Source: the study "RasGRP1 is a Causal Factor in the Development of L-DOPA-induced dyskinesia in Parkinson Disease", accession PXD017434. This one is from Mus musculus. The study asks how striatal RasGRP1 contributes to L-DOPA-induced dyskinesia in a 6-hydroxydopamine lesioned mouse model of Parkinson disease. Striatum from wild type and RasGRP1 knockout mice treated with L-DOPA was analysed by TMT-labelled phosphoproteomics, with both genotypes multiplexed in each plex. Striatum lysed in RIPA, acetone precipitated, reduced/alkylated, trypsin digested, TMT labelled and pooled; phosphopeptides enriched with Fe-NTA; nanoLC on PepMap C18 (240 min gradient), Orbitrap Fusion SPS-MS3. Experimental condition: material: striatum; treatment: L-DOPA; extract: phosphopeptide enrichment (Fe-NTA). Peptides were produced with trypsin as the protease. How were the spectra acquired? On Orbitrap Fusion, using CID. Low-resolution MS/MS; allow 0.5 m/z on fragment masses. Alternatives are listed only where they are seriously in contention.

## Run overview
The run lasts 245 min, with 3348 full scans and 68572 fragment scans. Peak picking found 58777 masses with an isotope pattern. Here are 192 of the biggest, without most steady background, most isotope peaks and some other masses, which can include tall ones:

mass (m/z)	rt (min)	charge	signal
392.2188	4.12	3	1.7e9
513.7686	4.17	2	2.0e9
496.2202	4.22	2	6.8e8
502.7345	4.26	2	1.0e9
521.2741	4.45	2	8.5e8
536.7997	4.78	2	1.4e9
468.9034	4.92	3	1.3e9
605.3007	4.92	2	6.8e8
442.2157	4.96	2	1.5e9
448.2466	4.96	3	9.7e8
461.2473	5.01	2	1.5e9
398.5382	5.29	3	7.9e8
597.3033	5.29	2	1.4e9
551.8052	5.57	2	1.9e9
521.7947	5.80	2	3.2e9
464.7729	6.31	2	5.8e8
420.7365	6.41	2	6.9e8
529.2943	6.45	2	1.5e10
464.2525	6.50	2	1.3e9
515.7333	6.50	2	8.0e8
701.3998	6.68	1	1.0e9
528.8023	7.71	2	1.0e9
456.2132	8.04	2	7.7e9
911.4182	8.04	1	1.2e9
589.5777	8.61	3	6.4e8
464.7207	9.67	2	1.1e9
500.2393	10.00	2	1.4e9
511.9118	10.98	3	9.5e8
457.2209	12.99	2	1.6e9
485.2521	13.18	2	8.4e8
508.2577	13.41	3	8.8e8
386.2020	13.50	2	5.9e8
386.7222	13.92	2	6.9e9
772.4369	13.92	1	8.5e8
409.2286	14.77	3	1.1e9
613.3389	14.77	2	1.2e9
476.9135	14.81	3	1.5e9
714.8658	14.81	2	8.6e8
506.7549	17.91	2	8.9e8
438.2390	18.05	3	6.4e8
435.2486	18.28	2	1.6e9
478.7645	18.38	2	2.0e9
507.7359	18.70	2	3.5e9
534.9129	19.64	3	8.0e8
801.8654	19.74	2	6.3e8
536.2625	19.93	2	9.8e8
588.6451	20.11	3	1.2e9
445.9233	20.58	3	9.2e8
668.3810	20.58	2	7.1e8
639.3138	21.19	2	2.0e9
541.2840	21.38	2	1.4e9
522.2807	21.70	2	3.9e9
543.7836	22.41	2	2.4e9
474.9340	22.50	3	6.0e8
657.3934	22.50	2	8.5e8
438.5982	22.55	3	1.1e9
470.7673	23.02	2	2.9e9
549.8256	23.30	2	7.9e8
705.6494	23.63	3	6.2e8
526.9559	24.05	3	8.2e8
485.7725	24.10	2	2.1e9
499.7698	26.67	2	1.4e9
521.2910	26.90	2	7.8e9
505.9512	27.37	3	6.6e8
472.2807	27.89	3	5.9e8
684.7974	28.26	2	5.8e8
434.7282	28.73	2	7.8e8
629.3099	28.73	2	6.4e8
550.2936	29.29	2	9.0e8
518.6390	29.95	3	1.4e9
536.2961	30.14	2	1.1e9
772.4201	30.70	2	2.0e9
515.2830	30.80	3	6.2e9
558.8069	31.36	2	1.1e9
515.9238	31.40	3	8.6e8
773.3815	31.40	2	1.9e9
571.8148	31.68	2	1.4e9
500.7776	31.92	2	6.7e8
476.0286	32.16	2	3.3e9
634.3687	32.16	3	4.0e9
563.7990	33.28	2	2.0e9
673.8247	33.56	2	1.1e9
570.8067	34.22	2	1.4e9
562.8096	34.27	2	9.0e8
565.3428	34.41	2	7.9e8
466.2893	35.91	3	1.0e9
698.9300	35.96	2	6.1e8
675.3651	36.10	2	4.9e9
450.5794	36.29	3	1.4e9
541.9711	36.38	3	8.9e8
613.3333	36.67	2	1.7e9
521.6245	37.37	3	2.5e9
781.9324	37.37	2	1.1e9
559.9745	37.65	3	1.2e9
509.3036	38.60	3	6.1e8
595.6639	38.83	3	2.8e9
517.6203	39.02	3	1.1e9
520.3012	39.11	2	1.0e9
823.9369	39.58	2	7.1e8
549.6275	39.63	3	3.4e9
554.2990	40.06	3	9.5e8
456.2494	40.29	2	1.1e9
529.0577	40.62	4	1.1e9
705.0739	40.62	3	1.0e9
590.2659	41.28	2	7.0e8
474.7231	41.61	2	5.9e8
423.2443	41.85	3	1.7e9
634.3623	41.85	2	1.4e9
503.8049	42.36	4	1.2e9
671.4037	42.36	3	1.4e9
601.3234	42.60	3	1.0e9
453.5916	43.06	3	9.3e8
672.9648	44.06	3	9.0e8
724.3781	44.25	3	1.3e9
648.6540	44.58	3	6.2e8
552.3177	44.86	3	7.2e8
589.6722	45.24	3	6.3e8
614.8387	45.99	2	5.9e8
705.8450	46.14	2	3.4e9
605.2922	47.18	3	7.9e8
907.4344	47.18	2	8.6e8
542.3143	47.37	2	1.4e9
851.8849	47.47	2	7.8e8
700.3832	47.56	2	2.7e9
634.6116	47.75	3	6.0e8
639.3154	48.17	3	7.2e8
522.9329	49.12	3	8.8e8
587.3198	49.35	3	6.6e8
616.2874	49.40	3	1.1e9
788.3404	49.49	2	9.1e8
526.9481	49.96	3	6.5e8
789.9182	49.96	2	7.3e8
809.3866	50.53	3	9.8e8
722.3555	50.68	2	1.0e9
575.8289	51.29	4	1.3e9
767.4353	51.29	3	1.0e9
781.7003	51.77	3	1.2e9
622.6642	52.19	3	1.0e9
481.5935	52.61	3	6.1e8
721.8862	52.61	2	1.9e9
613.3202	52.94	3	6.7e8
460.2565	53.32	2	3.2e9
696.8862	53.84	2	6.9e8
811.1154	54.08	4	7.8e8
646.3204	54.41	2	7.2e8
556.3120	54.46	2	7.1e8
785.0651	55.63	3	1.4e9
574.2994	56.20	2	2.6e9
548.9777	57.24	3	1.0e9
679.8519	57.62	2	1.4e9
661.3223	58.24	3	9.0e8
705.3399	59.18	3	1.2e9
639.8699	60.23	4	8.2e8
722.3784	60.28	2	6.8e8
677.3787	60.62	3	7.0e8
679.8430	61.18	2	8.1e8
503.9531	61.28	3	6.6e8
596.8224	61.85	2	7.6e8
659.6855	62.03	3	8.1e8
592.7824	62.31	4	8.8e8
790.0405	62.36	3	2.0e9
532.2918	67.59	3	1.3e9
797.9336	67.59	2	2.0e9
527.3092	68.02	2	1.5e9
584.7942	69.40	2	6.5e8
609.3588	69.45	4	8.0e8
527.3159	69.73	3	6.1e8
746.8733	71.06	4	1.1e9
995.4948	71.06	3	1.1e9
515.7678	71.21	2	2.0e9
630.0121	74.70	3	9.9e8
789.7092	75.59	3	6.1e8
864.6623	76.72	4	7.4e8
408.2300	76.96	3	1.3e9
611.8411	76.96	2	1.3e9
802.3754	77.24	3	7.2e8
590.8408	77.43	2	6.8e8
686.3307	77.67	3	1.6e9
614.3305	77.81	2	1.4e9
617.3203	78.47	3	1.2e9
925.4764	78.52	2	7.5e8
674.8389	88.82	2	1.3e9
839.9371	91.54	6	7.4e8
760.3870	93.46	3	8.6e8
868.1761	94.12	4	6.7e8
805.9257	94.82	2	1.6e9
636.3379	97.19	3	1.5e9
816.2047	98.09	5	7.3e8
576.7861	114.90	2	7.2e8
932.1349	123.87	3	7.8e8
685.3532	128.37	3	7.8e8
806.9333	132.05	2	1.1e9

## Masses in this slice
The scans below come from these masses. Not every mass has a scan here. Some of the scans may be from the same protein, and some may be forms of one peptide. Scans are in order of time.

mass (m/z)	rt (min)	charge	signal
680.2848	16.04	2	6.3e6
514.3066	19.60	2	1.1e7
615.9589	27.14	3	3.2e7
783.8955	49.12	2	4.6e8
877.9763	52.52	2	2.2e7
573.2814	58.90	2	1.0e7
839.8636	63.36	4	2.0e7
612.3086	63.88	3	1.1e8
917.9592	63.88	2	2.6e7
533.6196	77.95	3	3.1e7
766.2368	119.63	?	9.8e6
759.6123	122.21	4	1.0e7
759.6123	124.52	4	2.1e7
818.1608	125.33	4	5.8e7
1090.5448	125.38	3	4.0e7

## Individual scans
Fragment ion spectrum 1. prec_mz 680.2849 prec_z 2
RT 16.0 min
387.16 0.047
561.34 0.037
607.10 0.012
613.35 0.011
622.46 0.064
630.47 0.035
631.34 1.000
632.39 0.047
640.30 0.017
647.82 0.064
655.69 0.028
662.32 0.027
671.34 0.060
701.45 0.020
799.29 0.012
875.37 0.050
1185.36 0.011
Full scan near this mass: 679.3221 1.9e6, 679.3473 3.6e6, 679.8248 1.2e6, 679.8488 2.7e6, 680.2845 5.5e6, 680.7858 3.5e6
Ion assignments: 387.16 (y3), 561.34 (b3), 630.47 (b4-H3PO4), 631.34 (parent-H3PO4++), 671.34 (parent-H2O++), 701.45 (y7-H3PO4), 799.29 (y7), 875.37 (b7-H3PO4), 1185.36 (b9)
Shortlist: {"(tmt)-DTDS(ph)TGSPDR": "45%", "(tmt)-DTDSTGS(ph)PDR": "40%", "(tmt)-DTDST(ph)GSPDR": "5%"}
Same sequence; the site is what is uncertain.
From: SH3-containing GRB2-like protein 3-interacting protein 1 (Sgip1, Q8VD37)

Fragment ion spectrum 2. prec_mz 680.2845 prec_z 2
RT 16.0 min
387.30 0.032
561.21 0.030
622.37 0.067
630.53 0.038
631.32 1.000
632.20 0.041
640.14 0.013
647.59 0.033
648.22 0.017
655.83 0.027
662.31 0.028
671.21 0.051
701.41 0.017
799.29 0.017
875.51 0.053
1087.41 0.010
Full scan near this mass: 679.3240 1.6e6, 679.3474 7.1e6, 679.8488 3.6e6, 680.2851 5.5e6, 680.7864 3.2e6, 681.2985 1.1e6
Ion assignments: 387.30 (y3), 561.21 (b3), 631.32 (parent-H3PO4++), 648.22 (b4), 671.21 (parent-H2O++), 701.41 (y7-H3PO4), 799.29 (y7), 875.51 (b7-H3PO4), 1087.41 (b9-H3PO4)
Shortlist: {"(tmt)-DTDSTGS(ph)PDR": "55%", "(tmt)-DTDS(ph)TGSPDR": "25%", "(tmt)-DTDST(ph)GSPDR": "10%"}
Same sequence; the site is what is uncertain.
From: SH3-containing GRB2-like protein 3-interacting protein 1 (Sgip1, Q8VD37)

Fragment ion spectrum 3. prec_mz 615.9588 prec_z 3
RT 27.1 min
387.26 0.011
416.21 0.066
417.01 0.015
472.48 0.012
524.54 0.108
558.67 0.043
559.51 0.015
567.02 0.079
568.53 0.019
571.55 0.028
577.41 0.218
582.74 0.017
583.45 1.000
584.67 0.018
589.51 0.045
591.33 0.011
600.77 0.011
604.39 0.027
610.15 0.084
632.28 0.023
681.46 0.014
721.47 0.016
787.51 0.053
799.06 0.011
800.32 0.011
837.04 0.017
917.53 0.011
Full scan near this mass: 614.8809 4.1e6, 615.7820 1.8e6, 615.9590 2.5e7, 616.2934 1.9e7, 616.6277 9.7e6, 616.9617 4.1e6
Ion assignments: 416.21 (b3++), 524.54 (b5++), 558.67 (b6-H3PO4++), 583.45 (parent-H3PO4+++), 610.15 (parent-H2O+++), 632.28 (y6), 787.51 (b11-H3PO4++)
Shortlist: {"(tmt)-EK(tmt)DTDS(ph)TGSPDR": "55%", "(tmt)-EK(tmt)DTDSTGS(ph)PDR": "25%", "(tmt)-EK(tmt)DT(ph)DSTGSPDR": "5%"}
Same sequence; the site is what is uncertain.
From: SH3-containing GRB2-like protein 3-interacting protein 1 (Sgip1, Q8VD37)

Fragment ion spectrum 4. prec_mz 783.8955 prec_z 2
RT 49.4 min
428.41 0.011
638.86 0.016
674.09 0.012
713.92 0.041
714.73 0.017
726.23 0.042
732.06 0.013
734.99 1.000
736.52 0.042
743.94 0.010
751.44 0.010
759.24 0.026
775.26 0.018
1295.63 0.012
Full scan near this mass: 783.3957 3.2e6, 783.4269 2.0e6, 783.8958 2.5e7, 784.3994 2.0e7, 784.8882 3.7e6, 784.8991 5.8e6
Ion assignments: 734.99 (parent-H3PO4++), 1295.63 (b9)
Shortlist: {"(tmt)-NLS(ph)SEEVARPR": "30%", "(tmt)-NLSS(ph)EEVARPR": "30%"}
Same sequence; the site is what is uncertain.
From: SH3-containing GRB2-like protein 3-interacting protein 1 (Sgip1, Q8VD37), if the peptide is right

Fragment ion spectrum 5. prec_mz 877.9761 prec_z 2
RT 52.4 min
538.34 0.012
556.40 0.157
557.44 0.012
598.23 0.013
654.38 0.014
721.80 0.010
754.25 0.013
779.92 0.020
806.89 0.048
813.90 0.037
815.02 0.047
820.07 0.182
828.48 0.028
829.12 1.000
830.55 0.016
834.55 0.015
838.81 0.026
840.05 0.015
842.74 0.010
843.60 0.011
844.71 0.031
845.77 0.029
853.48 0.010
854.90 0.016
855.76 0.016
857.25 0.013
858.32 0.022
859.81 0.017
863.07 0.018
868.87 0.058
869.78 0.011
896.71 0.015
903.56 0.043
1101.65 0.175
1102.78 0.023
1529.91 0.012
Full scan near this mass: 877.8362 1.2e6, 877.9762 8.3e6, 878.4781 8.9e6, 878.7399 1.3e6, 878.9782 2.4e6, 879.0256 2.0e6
Ion assignments: 556.40 (b3-H3PO4), 557.44 (b3-H3PO4 isotope), 829.12 (parent-H3PO4++), 868.87 (parent-H2O++), 903.56 (y6), 1101.65 (y8), 1102.78 (y8 isotope)
Shortlist: {"(tmt)-RST(ph)PTPELTSK(tmt)": "70%", "(tmt)-RS(ph)TPTPELTSK(tmt)": "20%"}
Same sequence; the site is what is uncertain.
From: SH3-containing GRB2-like protein 3-interacting protein 1 (Sgip1, Q8VD37)

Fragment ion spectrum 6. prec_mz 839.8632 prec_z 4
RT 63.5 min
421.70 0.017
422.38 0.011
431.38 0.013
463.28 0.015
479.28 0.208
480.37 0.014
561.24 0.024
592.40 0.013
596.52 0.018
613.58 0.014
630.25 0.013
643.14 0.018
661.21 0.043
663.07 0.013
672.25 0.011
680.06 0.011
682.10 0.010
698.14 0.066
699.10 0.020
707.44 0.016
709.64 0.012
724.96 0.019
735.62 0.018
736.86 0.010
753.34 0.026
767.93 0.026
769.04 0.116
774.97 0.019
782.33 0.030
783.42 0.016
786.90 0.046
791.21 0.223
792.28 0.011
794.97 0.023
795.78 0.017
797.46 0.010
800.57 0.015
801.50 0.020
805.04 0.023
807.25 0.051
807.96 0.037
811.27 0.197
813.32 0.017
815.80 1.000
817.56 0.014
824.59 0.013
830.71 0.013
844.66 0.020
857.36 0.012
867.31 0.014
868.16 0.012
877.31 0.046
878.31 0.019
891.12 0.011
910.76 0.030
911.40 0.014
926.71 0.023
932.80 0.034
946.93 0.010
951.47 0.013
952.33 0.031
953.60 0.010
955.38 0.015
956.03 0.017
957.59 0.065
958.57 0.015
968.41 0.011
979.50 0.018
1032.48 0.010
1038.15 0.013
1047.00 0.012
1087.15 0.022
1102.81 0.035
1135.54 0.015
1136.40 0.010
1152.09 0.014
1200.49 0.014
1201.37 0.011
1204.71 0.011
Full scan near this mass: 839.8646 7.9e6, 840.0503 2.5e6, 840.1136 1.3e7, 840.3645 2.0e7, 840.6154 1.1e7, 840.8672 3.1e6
Ion assignments: 479.28 (y6++), 561.24 (b3), 698.14 (y16+++), 769.04 (b11++ or y18+++), 807.96 (y12-H2O++), 811.27 (b5-H2O), 815.80 (parent-H3PO4++++), 957.59 (y6), 958.57 (y6 isotope), 1087.15 (b18-H3PO4++)
Shortlist: {"(tmt)-DTDS(ph)TGS(ph)PDRDGMQPSPHEPPYHSK(tmt)": "50%", "(tmt)-DTDS(ph)T(ph)GSPDRDGMQPSPHEPPYHSK(tmt)": "20%", "(tmt)-DTDST(ph)GS(ph)PDRDGMQPSPHEPPYHSK(tmt)": "15%", "(tmt)-DT(ph)DSTGS(ph)PDRDGMQPSPHEPPYHSK(tmt)": "5%"}
Same sequence; the site is what is uncertain.
From: SH3-containing GRB2-like protein 3-interacting protein 1 (Sgip1, Q8VD37)

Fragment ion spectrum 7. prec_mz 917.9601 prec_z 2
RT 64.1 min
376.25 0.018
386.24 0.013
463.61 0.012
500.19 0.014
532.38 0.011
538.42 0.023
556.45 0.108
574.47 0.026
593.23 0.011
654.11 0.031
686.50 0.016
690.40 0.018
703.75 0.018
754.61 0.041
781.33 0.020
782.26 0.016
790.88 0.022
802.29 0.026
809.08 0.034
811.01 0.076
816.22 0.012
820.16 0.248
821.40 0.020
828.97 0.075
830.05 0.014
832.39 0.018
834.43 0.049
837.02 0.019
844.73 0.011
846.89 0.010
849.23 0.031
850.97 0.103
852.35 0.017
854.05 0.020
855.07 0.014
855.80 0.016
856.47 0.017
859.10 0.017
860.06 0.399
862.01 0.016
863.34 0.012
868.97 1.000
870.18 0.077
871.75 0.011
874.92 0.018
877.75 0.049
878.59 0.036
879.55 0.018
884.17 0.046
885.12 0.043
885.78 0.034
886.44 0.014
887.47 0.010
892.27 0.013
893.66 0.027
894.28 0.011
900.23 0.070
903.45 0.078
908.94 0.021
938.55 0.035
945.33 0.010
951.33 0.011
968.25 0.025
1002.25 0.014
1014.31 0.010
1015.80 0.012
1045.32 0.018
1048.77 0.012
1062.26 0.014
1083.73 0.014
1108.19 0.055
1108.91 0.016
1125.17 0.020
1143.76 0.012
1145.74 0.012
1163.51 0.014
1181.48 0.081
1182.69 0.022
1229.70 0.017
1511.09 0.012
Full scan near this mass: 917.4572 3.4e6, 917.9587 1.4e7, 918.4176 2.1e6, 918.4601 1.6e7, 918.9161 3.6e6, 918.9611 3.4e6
Ion assignments: 556.45 (b3-H3PO4), 754.61 (b5-H3PO4), 834.43 (b5-H2O), 868.97 (parent-H3PO4++), 908.94 (parent-H2O++), 1181.48 (y8)
Shortlist: {"(tmt)-RST(ph)PTPELT(ph)SK(tmt)": "30%", "(tmt)-RST(ph)PT(ph)PELTSK(tmt)": "25%", "(tmt)-RST(ph)PTPELTS(ph)K(tmt)": "15%", "(tmt)-RS(ph)TPT(ph)PELTSK(tmt)": "10%"}
Same sequence; the site is what is uncertain.
From: SH3-containing GRB2-like protein 3-interacting protein 1 (Sgip1, Q8VD37)

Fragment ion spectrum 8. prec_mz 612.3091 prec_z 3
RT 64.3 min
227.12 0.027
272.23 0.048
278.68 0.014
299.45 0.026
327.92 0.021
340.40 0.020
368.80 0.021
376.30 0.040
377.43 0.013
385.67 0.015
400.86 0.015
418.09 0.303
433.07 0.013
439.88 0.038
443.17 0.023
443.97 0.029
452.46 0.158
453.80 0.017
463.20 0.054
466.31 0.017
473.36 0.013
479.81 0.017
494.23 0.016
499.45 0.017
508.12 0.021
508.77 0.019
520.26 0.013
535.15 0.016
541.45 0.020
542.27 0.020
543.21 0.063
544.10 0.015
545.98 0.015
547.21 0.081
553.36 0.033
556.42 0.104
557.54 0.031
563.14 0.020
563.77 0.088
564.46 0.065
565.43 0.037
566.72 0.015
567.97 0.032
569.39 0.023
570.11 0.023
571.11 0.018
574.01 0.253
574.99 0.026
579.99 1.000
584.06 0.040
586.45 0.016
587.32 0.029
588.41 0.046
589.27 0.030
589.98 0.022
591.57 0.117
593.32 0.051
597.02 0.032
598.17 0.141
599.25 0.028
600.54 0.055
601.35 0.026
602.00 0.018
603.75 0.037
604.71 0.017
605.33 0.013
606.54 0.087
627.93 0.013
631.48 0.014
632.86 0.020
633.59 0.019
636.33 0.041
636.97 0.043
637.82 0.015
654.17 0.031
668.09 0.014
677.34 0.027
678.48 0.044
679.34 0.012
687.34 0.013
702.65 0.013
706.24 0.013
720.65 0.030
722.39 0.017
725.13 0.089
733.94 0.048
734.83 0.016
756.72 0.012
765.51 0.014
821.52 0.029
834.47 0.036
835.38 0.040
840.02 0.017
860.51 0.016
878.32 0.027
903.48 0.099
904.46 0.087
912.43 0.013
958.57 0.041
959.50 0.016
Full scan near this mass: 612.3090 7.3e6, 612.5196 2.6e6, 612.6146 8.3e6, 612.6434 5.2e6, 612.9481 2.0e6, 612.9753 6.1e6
Ion assignments: 418.09 (b5-H3PO4++), 452.46 (y6++), 463.20 (y2), 547.21 (y3-NH3), 556.42 (b3-H3PO4), 557.54 (b3-H3PO4 isotope), 564.46 (y3), 587.32 (b8-H3PO4++), 591.57 (y8++), 606.54 (parent-H2O+++), 654.17 (b3), 677.34 (y4), 725.13 (y10++), 903.48 (y6)
Shortlist: {"(tmt)-RST(ph)PT(ph)PELTSK(tmt)": "90%", "(tmt)-RS(ph)TPT(ph)PELTSK(tmt)": "10%"}
Same sequence; the site is what is uncertain.
From: SH3-containing GRB2-like protein 3-interacting protein 1 (Sgip1, Q8VD37)

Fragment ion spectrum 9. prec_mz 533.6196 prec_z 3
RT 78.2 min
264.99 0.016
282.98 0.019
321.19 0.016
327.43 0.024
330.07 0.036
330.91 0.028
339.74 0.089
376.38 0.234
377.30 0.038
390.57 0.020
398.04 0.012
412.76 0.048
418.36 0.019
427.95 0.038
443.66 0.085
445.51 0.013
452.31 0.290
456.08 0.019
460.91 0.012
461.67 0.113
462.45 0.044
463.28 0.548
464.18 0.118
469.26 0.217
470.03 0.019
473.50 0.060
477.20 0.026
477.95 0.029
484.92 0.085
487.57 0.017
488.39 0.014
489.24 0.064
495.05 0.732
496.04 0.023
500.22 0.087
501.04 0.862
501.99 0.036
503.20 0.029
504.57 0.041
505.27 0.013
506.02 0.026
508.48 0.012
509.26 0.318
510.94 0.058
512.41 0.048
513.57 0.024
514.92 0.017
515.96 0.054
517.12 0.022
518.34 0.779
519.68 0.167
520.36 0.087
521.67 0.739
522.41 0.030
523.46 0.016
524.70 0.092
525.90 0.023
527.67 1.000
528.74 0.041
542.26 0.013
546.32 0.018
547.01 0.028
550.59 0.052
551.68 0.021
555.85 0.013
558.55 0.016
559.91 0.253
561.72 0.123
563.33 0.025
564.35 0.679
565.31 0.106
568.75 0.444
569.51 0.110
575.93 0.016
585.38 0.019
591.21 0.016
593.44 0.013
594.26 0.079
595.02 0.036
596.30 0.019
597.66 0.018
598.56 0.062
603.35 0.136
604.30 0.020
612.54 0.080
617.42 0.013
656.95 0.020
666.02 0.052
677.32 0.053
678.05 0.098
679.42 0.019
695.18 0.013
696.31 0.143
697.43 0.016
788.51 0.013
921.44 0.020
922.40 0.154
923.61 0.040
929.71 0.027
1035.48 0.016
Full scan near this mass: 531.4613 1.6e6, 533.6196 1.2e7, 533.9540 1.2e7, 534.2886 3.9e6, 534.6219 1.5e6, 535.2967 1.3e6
Against scan 8, this peptide measures about 236.07 Da lighter. Shared peaks include that scan's y2, y3 and y6++.
Ion assignments: 376.38 (y1), 377.30 (y1 isotope), 412.76 (b6-H3PO4++), 452.31 (y6++), 461.67 (b6++), 463.28 (y2), 464.18 (y2 isotope), 469.26 (b7-H3PO4++), 501.04 (parent-H3PO4+++), 509.26 (b7-H2O++), 518.34 (b7++), 519.68 (b8-H3PO4++), 527.67 (parent-H2O+++), 559.91 (b8-H2O++), 563.33 (b9-H3PO4++), 564.35 (y3), 565.31 (y3 isotope), 568.75 (b8++), 603.35 (b9-H2O++), 696.31 (b4), 697.43 (b4 isotope), 922.40 (b6)
Shortlist: {"(tmt)-STPT(ph)PELTSK(tmt)": "70%", "(tmt)-ST(ph)PTPELTSK(tmt)": "20%", "(tmt)-S(ph)TPTPELTSK(tmt)": "10%"}
Same sequence; the site is what is uncertain.
From: SH3-containing GRB2-like protein 3-interacting protein 1 (Sgip1, Q8VD37)

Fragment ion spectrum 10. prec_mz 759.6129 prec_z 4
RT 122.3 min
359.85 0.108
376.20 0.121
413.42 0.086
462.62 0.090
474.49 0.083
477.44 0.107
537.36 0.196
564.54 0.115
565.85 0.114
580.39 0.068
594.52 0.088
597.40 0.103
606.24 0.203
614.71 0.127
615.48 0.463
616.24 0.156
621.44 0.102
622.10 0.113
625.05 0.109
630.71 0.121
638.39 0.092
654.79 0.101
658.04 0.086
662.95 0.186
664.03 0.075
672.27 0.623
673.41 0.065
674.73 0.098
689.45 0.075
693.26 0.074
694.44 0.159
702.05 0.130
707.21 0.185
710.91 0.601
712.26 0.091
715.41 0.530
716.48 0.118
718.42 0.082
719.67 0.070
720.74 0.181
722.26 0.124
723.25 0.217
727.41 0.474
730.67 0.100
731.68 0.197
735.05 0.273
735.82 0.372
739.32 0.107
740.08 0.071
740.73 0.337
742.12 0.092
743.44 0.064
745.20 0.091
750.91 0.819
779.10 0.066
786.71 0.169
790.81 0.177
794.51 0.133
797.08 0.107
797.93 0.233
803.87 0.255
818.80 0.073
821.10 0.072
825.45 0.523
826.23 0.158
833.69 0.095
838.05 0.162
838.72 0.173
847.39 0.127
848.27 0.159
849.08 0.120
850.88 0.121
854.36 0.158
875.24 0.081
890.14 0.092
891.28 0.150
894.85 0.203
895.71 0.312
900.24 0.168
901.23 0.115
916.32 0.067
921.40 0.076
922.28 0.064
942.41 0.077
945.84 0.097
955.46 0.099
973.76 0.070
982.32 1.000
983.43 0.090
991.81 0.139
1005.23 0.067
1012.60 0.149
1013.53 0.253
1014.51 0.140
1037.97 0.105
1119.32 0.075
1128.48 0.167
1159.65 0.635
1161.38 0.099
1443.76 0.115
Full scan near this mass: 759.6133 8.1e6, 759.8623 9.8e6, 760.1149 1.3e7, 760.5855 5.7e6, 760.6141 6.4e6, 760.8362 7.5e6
Ion assignments: 359.85 (y5++), 376.20 (y1), 477.44 (y2 or y11+++), 564.54 (y3), 615.48 (y9++), 621.44 (y4), 672.27 (y10++), 715.41 (y11++), 718.42 (y5), 743.44 (a4), 797.08 (y12++), 803.87 (b11++), 825.45 (y13++), 847.39 (y6 or b12++), 890.14 (y14++), 900.24 (b5), 901.23 (b5 isotope), 982.32 (b14++), 1013.53 (b6), 1014.51 (b6 isotope), 1128.48 (b7), 1159.65 (b17++), 1443.76 (b10)
Shortlist: {"(tmt)-Y(ph)NSPELDEEGYSIRPEEPGSTK(tmt)": "65%", "(tmt)-YNS(ph)PELDEEGYSIRPEEPGSTK(tmt)": "35%"}
Same sequence; the site is what is uncertain.
From: SH3-containing GRB2-like protein 3-interacting protein 1 (Sgip1, Q8VD37)

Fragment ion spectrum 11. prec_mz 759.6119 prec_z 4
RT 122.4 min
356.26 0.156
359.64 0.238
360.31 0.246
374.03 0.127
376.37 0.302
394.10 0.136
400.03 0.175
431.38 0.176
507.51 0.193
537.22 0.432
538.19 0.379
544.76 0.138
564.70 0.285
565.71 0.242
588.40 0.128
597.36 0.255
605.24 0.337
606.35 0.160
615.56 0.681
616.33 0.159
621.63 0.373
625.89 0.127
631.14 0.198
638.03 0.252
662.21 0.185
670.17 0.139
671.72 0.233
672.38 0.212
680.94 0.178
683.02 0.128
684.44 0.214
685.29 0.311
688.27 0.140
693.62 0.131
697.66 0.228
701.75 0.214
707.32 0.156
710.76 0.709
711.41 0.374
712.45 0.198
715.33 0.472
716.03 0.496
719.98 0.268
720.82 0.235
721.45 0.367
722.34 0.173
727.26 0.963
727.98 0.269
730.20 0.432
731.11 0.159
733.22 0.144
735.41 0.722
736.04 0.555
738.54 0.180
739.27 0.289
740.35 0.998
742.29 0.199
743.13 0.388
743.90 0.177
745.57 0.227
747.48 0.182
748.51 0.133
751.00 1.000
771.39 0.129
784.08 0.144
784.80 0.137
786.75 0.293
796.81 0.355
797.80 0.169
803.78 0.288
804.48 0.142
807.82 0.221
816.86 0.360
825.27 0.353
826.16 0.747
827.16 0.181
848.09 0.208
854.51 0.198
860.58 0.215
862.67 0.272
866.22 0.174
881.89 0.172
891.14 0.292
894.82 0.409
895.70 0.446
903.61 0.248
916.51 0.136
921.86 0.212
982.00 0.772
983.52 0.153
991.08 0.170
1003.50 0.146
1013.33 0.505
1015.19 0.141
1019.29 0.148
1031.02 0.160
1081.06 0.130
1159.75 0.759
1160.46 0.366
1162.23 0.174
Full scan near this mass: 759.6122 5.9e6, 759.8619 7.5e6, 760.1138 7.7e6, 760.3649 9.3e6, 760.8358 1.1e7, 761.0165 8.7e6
Ion assignments: 376.37 (y1), 615.56 (y9++), 621.63 (y4), 715.33 (y11++), 735.41 (parent-H3PO4++++), 771.39 (b4), 796.81 (y12++), 803.78 (b11++), 825.27 (y13++), 982.00 (b14++), 1013.33 (b6), 1159.75 (b17++)
Shortlist: {"(tmt)-YNS(ph)PELDEEGYSIRPEEPGSTK(tmt)": "70%", "(tmt)-Y(ph)NSPELDEEGYSIRPEEPGSTK(tmt)": "30%"}
Same sequence; the site is what is uncertain.
From: SH3-containing GRB2-like protein 3-interacting protein 1 (Sgip1, Q8VD37)

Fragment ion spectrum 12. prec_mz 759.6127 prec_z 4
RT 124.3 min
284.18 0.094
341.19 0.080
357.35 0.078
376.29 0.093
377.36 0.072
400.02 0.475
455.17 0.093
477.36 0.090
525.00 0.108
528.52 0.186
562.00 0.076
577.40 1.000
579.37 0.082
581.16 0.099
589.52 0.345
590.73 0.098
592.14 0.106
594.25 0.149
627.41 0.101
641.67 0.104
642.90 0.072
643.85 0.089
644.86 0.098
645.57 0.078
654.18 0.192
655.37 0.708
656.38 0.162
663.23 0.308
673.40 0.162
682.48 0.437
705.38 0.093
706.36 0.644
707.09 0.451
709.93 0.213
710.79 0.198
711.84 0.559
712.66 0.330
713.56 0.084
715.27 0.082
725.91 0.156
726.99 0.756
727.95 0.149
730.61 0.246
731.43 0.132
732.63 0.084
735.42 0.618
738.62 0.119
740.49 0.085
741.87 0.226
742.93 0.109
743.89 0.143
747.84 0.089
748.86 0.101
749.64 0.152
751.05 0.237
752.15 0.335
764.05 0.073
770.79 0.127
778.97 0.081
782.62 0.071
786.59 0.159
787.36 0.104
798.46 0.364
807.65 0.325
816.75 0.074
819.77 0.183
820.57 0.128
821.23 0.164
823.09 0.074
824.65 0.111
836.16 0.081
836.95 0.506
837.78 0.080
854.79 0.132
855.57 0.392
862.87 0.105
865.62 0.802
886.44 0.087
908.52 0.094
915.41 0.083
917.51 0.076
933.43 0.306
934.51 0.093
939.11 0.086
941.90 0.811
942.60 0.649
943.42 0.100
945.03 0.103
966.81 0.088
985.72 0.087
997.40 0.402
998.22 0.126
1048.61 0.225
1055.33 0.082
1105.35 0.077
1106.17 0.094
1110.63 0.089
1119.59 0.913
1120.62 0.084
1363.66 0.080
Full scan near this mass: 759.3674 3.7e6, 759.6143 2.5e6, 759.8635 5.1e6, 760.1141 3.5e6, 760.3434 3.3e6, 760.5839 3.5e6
Ion assignments: 376.29 (y1), 477.36 (y2), 577.40 (y13+++ or y8++), 594.25 (b3), 655.37 (y9++), 673.40 (b4-H2O), 706.36 (y11-H3PO4++), 711.84 (y10++), 735.42 (parent-H3PO4++++), 764.05 (b11++), 782.62 (y18+++), 798.46 (y5), 807.65 (b12++), 816.75 (y13-H3PO4++), 836.95 (y12++), 865.62 (y13++), 915.41 (b6-H2O), 933.43 (b6), 934.51 (b6 isotope), 941.90 (b14++), 1048.61 (b7), 1110.63 (b17-H2O++), 1119.59 (b17++), 1363.66 (b10)
Shortlist: {"(tmt)-YNSPELDEEGYSIRPEEPGS(ph)TK(tmt)": "80%", "(tmt)-YNSPELDEEGYSIRPEEPGST(ph)K(tmt)": "20%"}
Same sequence; the site is what is uncertain.
From: SH3-containing GRB2-like protein 3-interacting protein 1 (Sgip1, Q8VD37)

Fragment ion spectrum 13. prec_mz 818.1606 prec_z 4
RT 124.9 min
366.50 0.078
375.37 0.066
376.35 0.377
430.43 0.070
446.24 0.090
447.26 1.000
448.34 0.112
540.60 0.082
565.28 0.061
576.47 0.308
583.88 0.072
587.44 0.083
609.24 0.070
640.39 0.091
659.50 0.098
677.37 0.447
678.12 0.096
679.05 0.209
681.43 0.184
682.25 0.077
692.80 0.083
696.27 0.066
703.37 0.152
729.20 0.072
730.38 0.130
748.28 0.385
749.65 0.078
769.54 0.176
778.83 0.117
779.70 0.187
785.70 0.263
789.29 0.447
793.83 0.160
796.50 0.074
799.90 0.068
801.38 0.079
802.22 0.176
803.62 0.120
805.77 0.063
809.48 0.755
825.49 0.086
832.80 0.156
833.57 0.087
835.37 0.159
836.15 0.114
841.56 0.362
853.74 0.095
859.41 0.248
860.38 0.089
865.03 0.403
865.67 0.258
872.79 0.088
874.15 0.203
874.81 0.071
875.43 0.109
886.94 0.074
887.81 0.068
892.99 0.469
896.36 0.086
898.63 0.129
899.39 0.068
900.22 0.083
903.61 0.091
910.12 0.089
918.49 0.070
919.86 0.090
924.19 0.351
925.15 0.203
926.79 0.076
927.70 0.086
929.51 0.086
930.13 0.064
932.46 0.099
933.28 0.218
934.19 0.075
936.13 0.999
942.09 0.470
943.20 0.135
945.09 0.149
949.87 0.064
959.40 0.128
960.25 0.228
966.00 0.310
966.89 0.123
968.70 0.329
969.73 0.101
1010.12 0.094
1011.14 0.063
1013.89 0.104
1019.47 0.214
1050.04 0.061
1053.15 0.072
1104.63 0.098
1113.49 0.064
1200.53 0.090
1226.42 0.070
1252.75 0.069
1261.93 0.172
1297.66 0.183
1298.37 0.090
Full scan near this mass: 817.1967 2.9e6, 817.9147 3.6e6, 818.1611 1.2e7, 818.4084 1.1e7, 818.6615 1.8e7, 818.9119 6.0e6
Ion assignments: 376.35 (y1), 447.26 (y2), 448.34 (y2 isotope), 565.28 (b8++), 576.47 (y3), 677.37 (y4), 679.05 (b11-H3PO4++), 681.43 (b5-H3PO4), 682.25 (b5-H3PO4 isotope), 748.28 (y5), 793.83 (parent-H3PO4++++), 803.62 (y14++), 924.19 (b15-H2O++), 929.51 (y7-H2O), 933.28 (b15++), 968.70 (b16++), 1010.12 (b17-H2O++), 1104.63 (b19++), 1226.42 (b21++), 1252.75 (b22-H2O++), 1261.93 (b22++)
Shortlist: {"(tmt)-TVPAT(ph)PPRTGS(ph)PLTVATGNDQAATEAK(tmt)": "65%", "(tmt)-T(ph)VPATPPRTGS(ph)PLTVATGNDQAATEAK(tmt)": "20%", "(tmt)-TVPATPPRT(ph)GS(ph)PLTVATGNDQAATEAK(tmt)": "5%"}
Same sequence; the site is what is uncertain.
From: SH3-containing GRB2-like protein 3-interacting protein 1 (Sgip1, Q8VD37)

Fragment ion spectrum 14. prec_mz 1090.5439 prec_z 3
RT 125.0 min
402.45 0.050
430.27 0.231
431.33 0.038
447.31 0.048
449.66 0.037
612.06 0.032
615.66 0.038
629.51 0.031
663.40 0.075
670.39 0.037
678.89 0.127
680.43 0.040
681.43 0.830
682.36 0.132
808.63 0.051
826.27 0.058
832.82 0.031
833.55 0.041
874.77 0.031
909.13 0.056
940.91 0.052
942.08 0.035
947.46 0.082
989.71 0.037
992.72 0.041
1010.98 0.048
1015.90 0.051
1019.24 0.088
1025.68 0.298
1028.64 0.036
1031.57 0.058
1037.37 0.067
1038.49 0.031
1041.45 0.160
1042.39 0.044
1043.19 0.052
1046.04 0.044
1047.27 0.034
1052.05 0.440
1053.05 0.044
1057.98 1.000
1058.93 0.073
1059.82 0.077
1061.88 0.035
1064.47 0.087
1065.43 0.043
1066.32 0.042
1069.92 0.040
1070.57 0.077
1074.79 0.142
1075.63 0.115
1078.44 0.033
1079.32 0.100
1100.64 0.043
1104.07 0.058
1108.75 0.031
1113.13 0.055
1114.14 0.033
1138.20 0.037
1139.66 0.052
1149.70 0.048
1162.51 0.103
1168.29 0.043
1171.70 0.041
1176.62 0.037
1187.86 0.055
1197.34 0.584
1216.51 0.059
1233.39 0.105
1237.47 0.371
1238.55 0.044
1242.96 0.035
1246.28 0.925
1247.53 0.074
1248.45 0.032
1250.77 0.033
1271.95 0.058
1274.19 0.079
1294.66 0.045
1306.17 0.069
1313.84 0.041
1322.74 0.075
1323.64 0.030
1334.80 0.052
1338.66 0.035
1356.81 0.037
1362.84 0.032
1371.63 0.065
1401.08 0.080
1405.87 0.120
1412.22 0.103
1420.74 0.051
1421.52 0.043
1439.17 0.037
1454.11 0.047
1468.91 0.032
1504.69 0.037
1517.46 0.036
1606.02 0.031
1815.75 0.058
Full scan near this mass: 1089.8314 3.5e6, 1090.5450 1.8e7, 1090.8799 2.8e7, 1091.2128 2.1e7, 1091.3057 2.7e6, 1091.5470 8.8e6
Ion assignments: 430.27 (b2), 431.33 (b2 isotope), 447.31 (y2), 678.89 (b11-H3PO4++), 681.43 (b5-H3PO4), 682.36 (b5-H3PO4 isotope), 832.82 (b13++), 947.46 (y7), 1019.24 (b17++), 1031.57 (b8-H3PO4), 1057.98 (parent-H3PO4+++), 1113.13 (b20-H3PO4++), 1162.51 (b20++), 1176.62 (y9), 1197.34 (y22-H3PO4++ or y21++), 1233.39 (y10), 1237.47 (y22-H2O++ or y22-NH3++), 1246.28 (y22++), 1405.87 (y12), 1412.22 (b25++), 1420.74 (y25++), 1504.69 (y13)
Shortlist: {"(tmt)-TVPAT(ph)PPRTGS(ph)PLTVATGNDQAATEAK(tmt)": "75%", "(tmt)-TVPATPPRT(ph)GS(ph)PLTVATGNDQAATEAK(tmt)": "15%"}
Same sequence; the site is what is uncertain.
From: SH3-containing GRB2-like protein 3-interacting protein 1 (Sgip1, Q8VD37)

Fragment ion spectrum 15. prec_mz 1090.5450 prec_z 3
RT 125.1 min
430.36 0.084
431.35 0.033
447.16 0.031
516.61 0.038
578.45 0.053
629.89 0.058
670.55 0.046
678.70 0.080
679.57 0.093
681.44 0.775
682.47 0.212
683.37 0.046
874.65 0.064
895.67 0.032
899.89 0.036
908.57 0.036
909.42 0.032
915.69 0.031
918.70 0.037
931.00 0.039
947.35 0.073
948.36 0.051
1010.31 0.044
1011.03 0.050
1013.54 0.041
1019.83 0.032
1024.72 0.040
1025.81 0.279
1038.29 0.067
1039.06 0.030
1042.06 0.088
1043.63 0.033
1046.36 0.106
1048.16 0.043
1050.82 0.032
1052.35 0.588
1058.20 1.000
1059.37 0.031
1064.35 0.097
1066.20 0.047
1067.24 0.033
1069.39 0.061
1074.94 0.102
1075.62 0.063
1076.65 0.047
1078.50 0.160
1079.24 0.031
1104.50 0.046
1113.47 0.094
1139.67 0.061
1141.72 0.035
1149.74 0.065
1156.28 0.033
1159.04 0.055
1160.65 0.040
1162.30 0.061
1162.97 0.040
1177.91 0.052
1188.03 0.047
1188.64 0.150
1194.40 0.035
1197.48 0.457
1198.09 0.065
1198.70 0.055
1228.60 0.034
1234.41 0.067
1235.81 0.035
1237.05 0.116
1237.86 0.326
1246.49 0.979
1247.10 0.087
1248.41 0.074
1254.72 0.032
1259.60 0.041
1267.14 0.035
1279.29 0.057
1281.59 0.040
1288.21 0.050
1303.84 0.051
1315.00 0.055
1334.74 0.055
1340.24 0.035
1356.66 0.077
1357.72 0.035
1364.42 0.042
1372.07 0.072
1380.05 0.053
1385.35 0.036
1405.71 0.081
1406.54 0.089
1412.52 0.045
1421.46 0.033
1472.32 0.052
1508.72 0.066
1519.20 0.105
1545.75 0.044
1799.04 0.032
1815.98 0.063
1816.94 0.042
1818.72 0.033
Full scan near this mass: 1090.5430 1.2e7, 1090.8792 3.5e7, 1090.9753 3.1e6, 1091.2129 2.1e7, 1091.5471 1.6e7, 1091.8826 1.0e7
Ion assignments: 430.36 (b2), 431.35 (b2 isotope), 447.16 (y2), 681.44 (b5-H3PO4), 682.47 (b5-H3PO4 isotope), 908.57 (y16++), 1058.20 (parent-H3PO4+++), 1104.50 (b19++), 1113.47 (b20-H3PO4++), 1188.64 (y21-H2O++), 1197.48 (y21++), 1237.05 (y22-H2O++), 1246.49 (y22++), 1248.41 (b23-H3PO4++), 1334.74 (y11), 1356.66 (b11-H3PO4), 1357.72 (b11-H3PO4 isotope), 1405.71 (y12), 1406.54 (y12 isotope), 1815.98 (y16), 1816.94 (y16 isotope)
Shortlist: {"(tmt)-TVPAT(ph)PPRTGS(ph)PLTVATGNDQAATEAK(tmt)": "45%", "(tmt)-TVPATPPRT(ph)GS(ph)PLTVATGNDQAATEAK(tmt)": "40%", "(tmt)-TVPATPPRTGS(ph)PLT(ph)VATGNDQAATEAK(tmt)": "5%"}
Same sequence; the site is what is uncertain.
From: SH3-containing GRB2-like protein 3-interacting protein 1 (Sgip1, Q8VD37)

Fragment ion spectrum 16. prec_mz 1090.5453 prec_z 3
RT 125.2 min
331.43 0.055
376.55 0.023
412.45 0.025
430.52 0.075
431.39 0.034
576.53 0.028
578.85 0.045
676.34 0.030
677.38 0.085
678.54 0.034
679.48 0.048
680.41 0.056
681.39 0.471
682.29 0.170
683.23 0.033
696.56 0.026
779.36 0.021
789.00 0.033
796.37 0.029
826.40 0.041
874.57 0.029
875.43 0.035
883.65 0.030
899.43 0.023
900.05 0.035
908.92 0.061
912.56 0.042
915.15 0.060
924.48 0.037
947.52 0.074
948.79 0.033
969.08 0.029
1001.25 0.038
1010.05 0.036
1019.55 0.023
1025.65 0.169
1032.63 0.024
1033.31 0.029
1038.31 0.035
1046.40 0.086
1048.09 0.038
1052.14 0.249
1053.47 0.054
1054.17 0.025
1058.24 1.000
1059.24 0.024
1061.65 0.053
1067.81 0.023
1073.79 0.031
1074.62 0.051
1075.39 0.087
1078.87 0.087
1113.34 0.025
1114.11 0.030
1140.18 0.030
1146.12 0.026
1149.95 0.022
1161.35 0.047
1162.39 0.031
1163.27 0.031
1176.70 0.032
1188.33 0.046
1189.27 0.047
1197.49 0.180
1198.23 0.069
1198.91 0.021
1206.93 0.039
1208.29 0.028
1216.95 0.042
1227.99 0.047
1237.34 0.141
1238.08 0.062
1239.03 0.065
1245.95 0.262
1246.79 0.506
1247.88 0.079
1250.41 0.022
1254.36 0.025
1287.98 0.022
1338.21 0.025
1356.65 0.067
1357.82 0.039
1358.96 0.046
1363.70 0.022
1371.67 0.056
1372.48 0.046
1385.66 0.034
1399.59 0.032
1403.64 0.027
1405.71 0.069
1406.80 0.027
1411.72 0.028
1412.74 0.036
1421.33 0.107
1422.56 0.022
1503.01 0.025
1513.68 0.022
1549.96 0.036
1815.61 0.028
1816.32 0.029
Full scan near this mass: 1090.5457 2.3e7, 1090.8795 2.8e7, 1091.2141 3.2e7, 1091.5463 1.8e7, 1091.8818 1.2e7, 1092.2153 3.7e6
Ion assignments: 677.38 (y4), 678.54 (y4 isotope), 681.39 (b5-H3PO4), 682.29 (b5-H3PO4 isotope), 779.36 (b5), 875.43 (b7-H3PO4), 947.52 (y7), 1058.24 (parent-H3PO4+++), 1113.34 (b20-H3PO4++), 1176.70 (y9), 1197.49 (y21++ or y22-H3PO4++), 1237.34 (y22-H2O++), 1245.95 (y22++), 1356.65 (b11-H3PO4), 1357.82 (b11-H3PO4 isotope), 1405.71 (y12), 1406.80 (y12 isotope)
Shortlist: {"(tmt)-TVPAT(ph)PPRTGS(ph)PLTVATGNDQAATEAK(tmt)": "55%", "(tmt)-TVPATPPRTGS(ph)PLT(ph)VATGNDQAATEAK(tmt)": "10%", "(tmt)-TVPATPPRT(ph)GS(ph)PLTVATGNDQAATEAK(tmt)": "10%", "(tmt)-TVPAT(ph)PPRTGSPLT(ph)VATGNDQAATEAK(tmt)": "5%"}
Same sequence; the site is what is uncertain.
From: SH3-containing GRB2-like protein 3-interacting protein 1 (Sgip1, Q8VD37)

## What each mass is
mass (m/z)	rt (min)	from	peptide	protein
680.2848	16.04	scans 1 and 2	(tmt)-DTDSTGS(ph)PDR (site uncertain)	Sgip1
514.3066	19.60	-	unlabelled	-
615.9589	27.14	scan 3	(tmt)-EK(tmt)DTDS(ph)TGSPDR (site uncertain)	Sgip1
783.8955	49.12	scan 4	(tmt)-NLS(ph)SEEVARPR (only a guess)	Sgip1, if the peptide is right
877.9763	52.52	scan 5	(tmt)-RST(ph)PTPELTSK(tmt) (site uncertain)	Sgip1
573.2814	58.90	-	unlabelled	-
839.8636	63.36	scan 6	(tmt)-DTDS(ph)TGS(ph)PDRDGMQPSPHEPPYHSK(tmt) (site uncertain)	Sgip1
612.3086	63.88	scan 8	(tmt)-RST(ph)PT(ph)PELTSK(tmt) (site uncertain)	Sgip1
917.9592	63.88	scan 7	(tmt)-RST(ph)PTPELT(ph)SK(tmt) (site uncertain)	Sgip1
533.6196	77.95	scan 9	(tmt)-STPT(ph)PELTSK(tmt) (site uncertain)	Sgip1
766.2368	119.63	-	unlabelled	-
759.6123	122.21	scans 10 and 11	(tmt)-YNS(ph)PELDEEGYSIRPEEPGSTK(tmt) (site uncertain)	Sgip1
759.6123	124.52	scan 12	(tmt)-YNSPELDEEGYSIRPEEPGS(ph)TK(tmt) (site uncertain)	Sgip1
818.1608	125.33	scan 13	(tmt)-TVPAT(ph)PPRTGS(ph)PLTVATGNDQAATEAK(tmt) (site uncertain)	Sgip1
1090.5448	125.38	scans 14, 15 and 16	(tmt)-TVPAT(ph)PPRTGS(ph)PLTVATGNDQAATEAK(tmt) (site uncertain)	Sgip1

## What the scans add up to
- Scans 1, 2, 3, 5, 6, 7, 8, 9, 10, 11, 12, 13, 14, 15 and 16: 7 peptides of SH3-containing GRB2-like protein 3-interacting protein 1 (Sgip1, Q8VD37). These scans cover residues 19-45, 76-97, 178-188 and 255-281 of its 806 residues. Scan 4 may belong here too.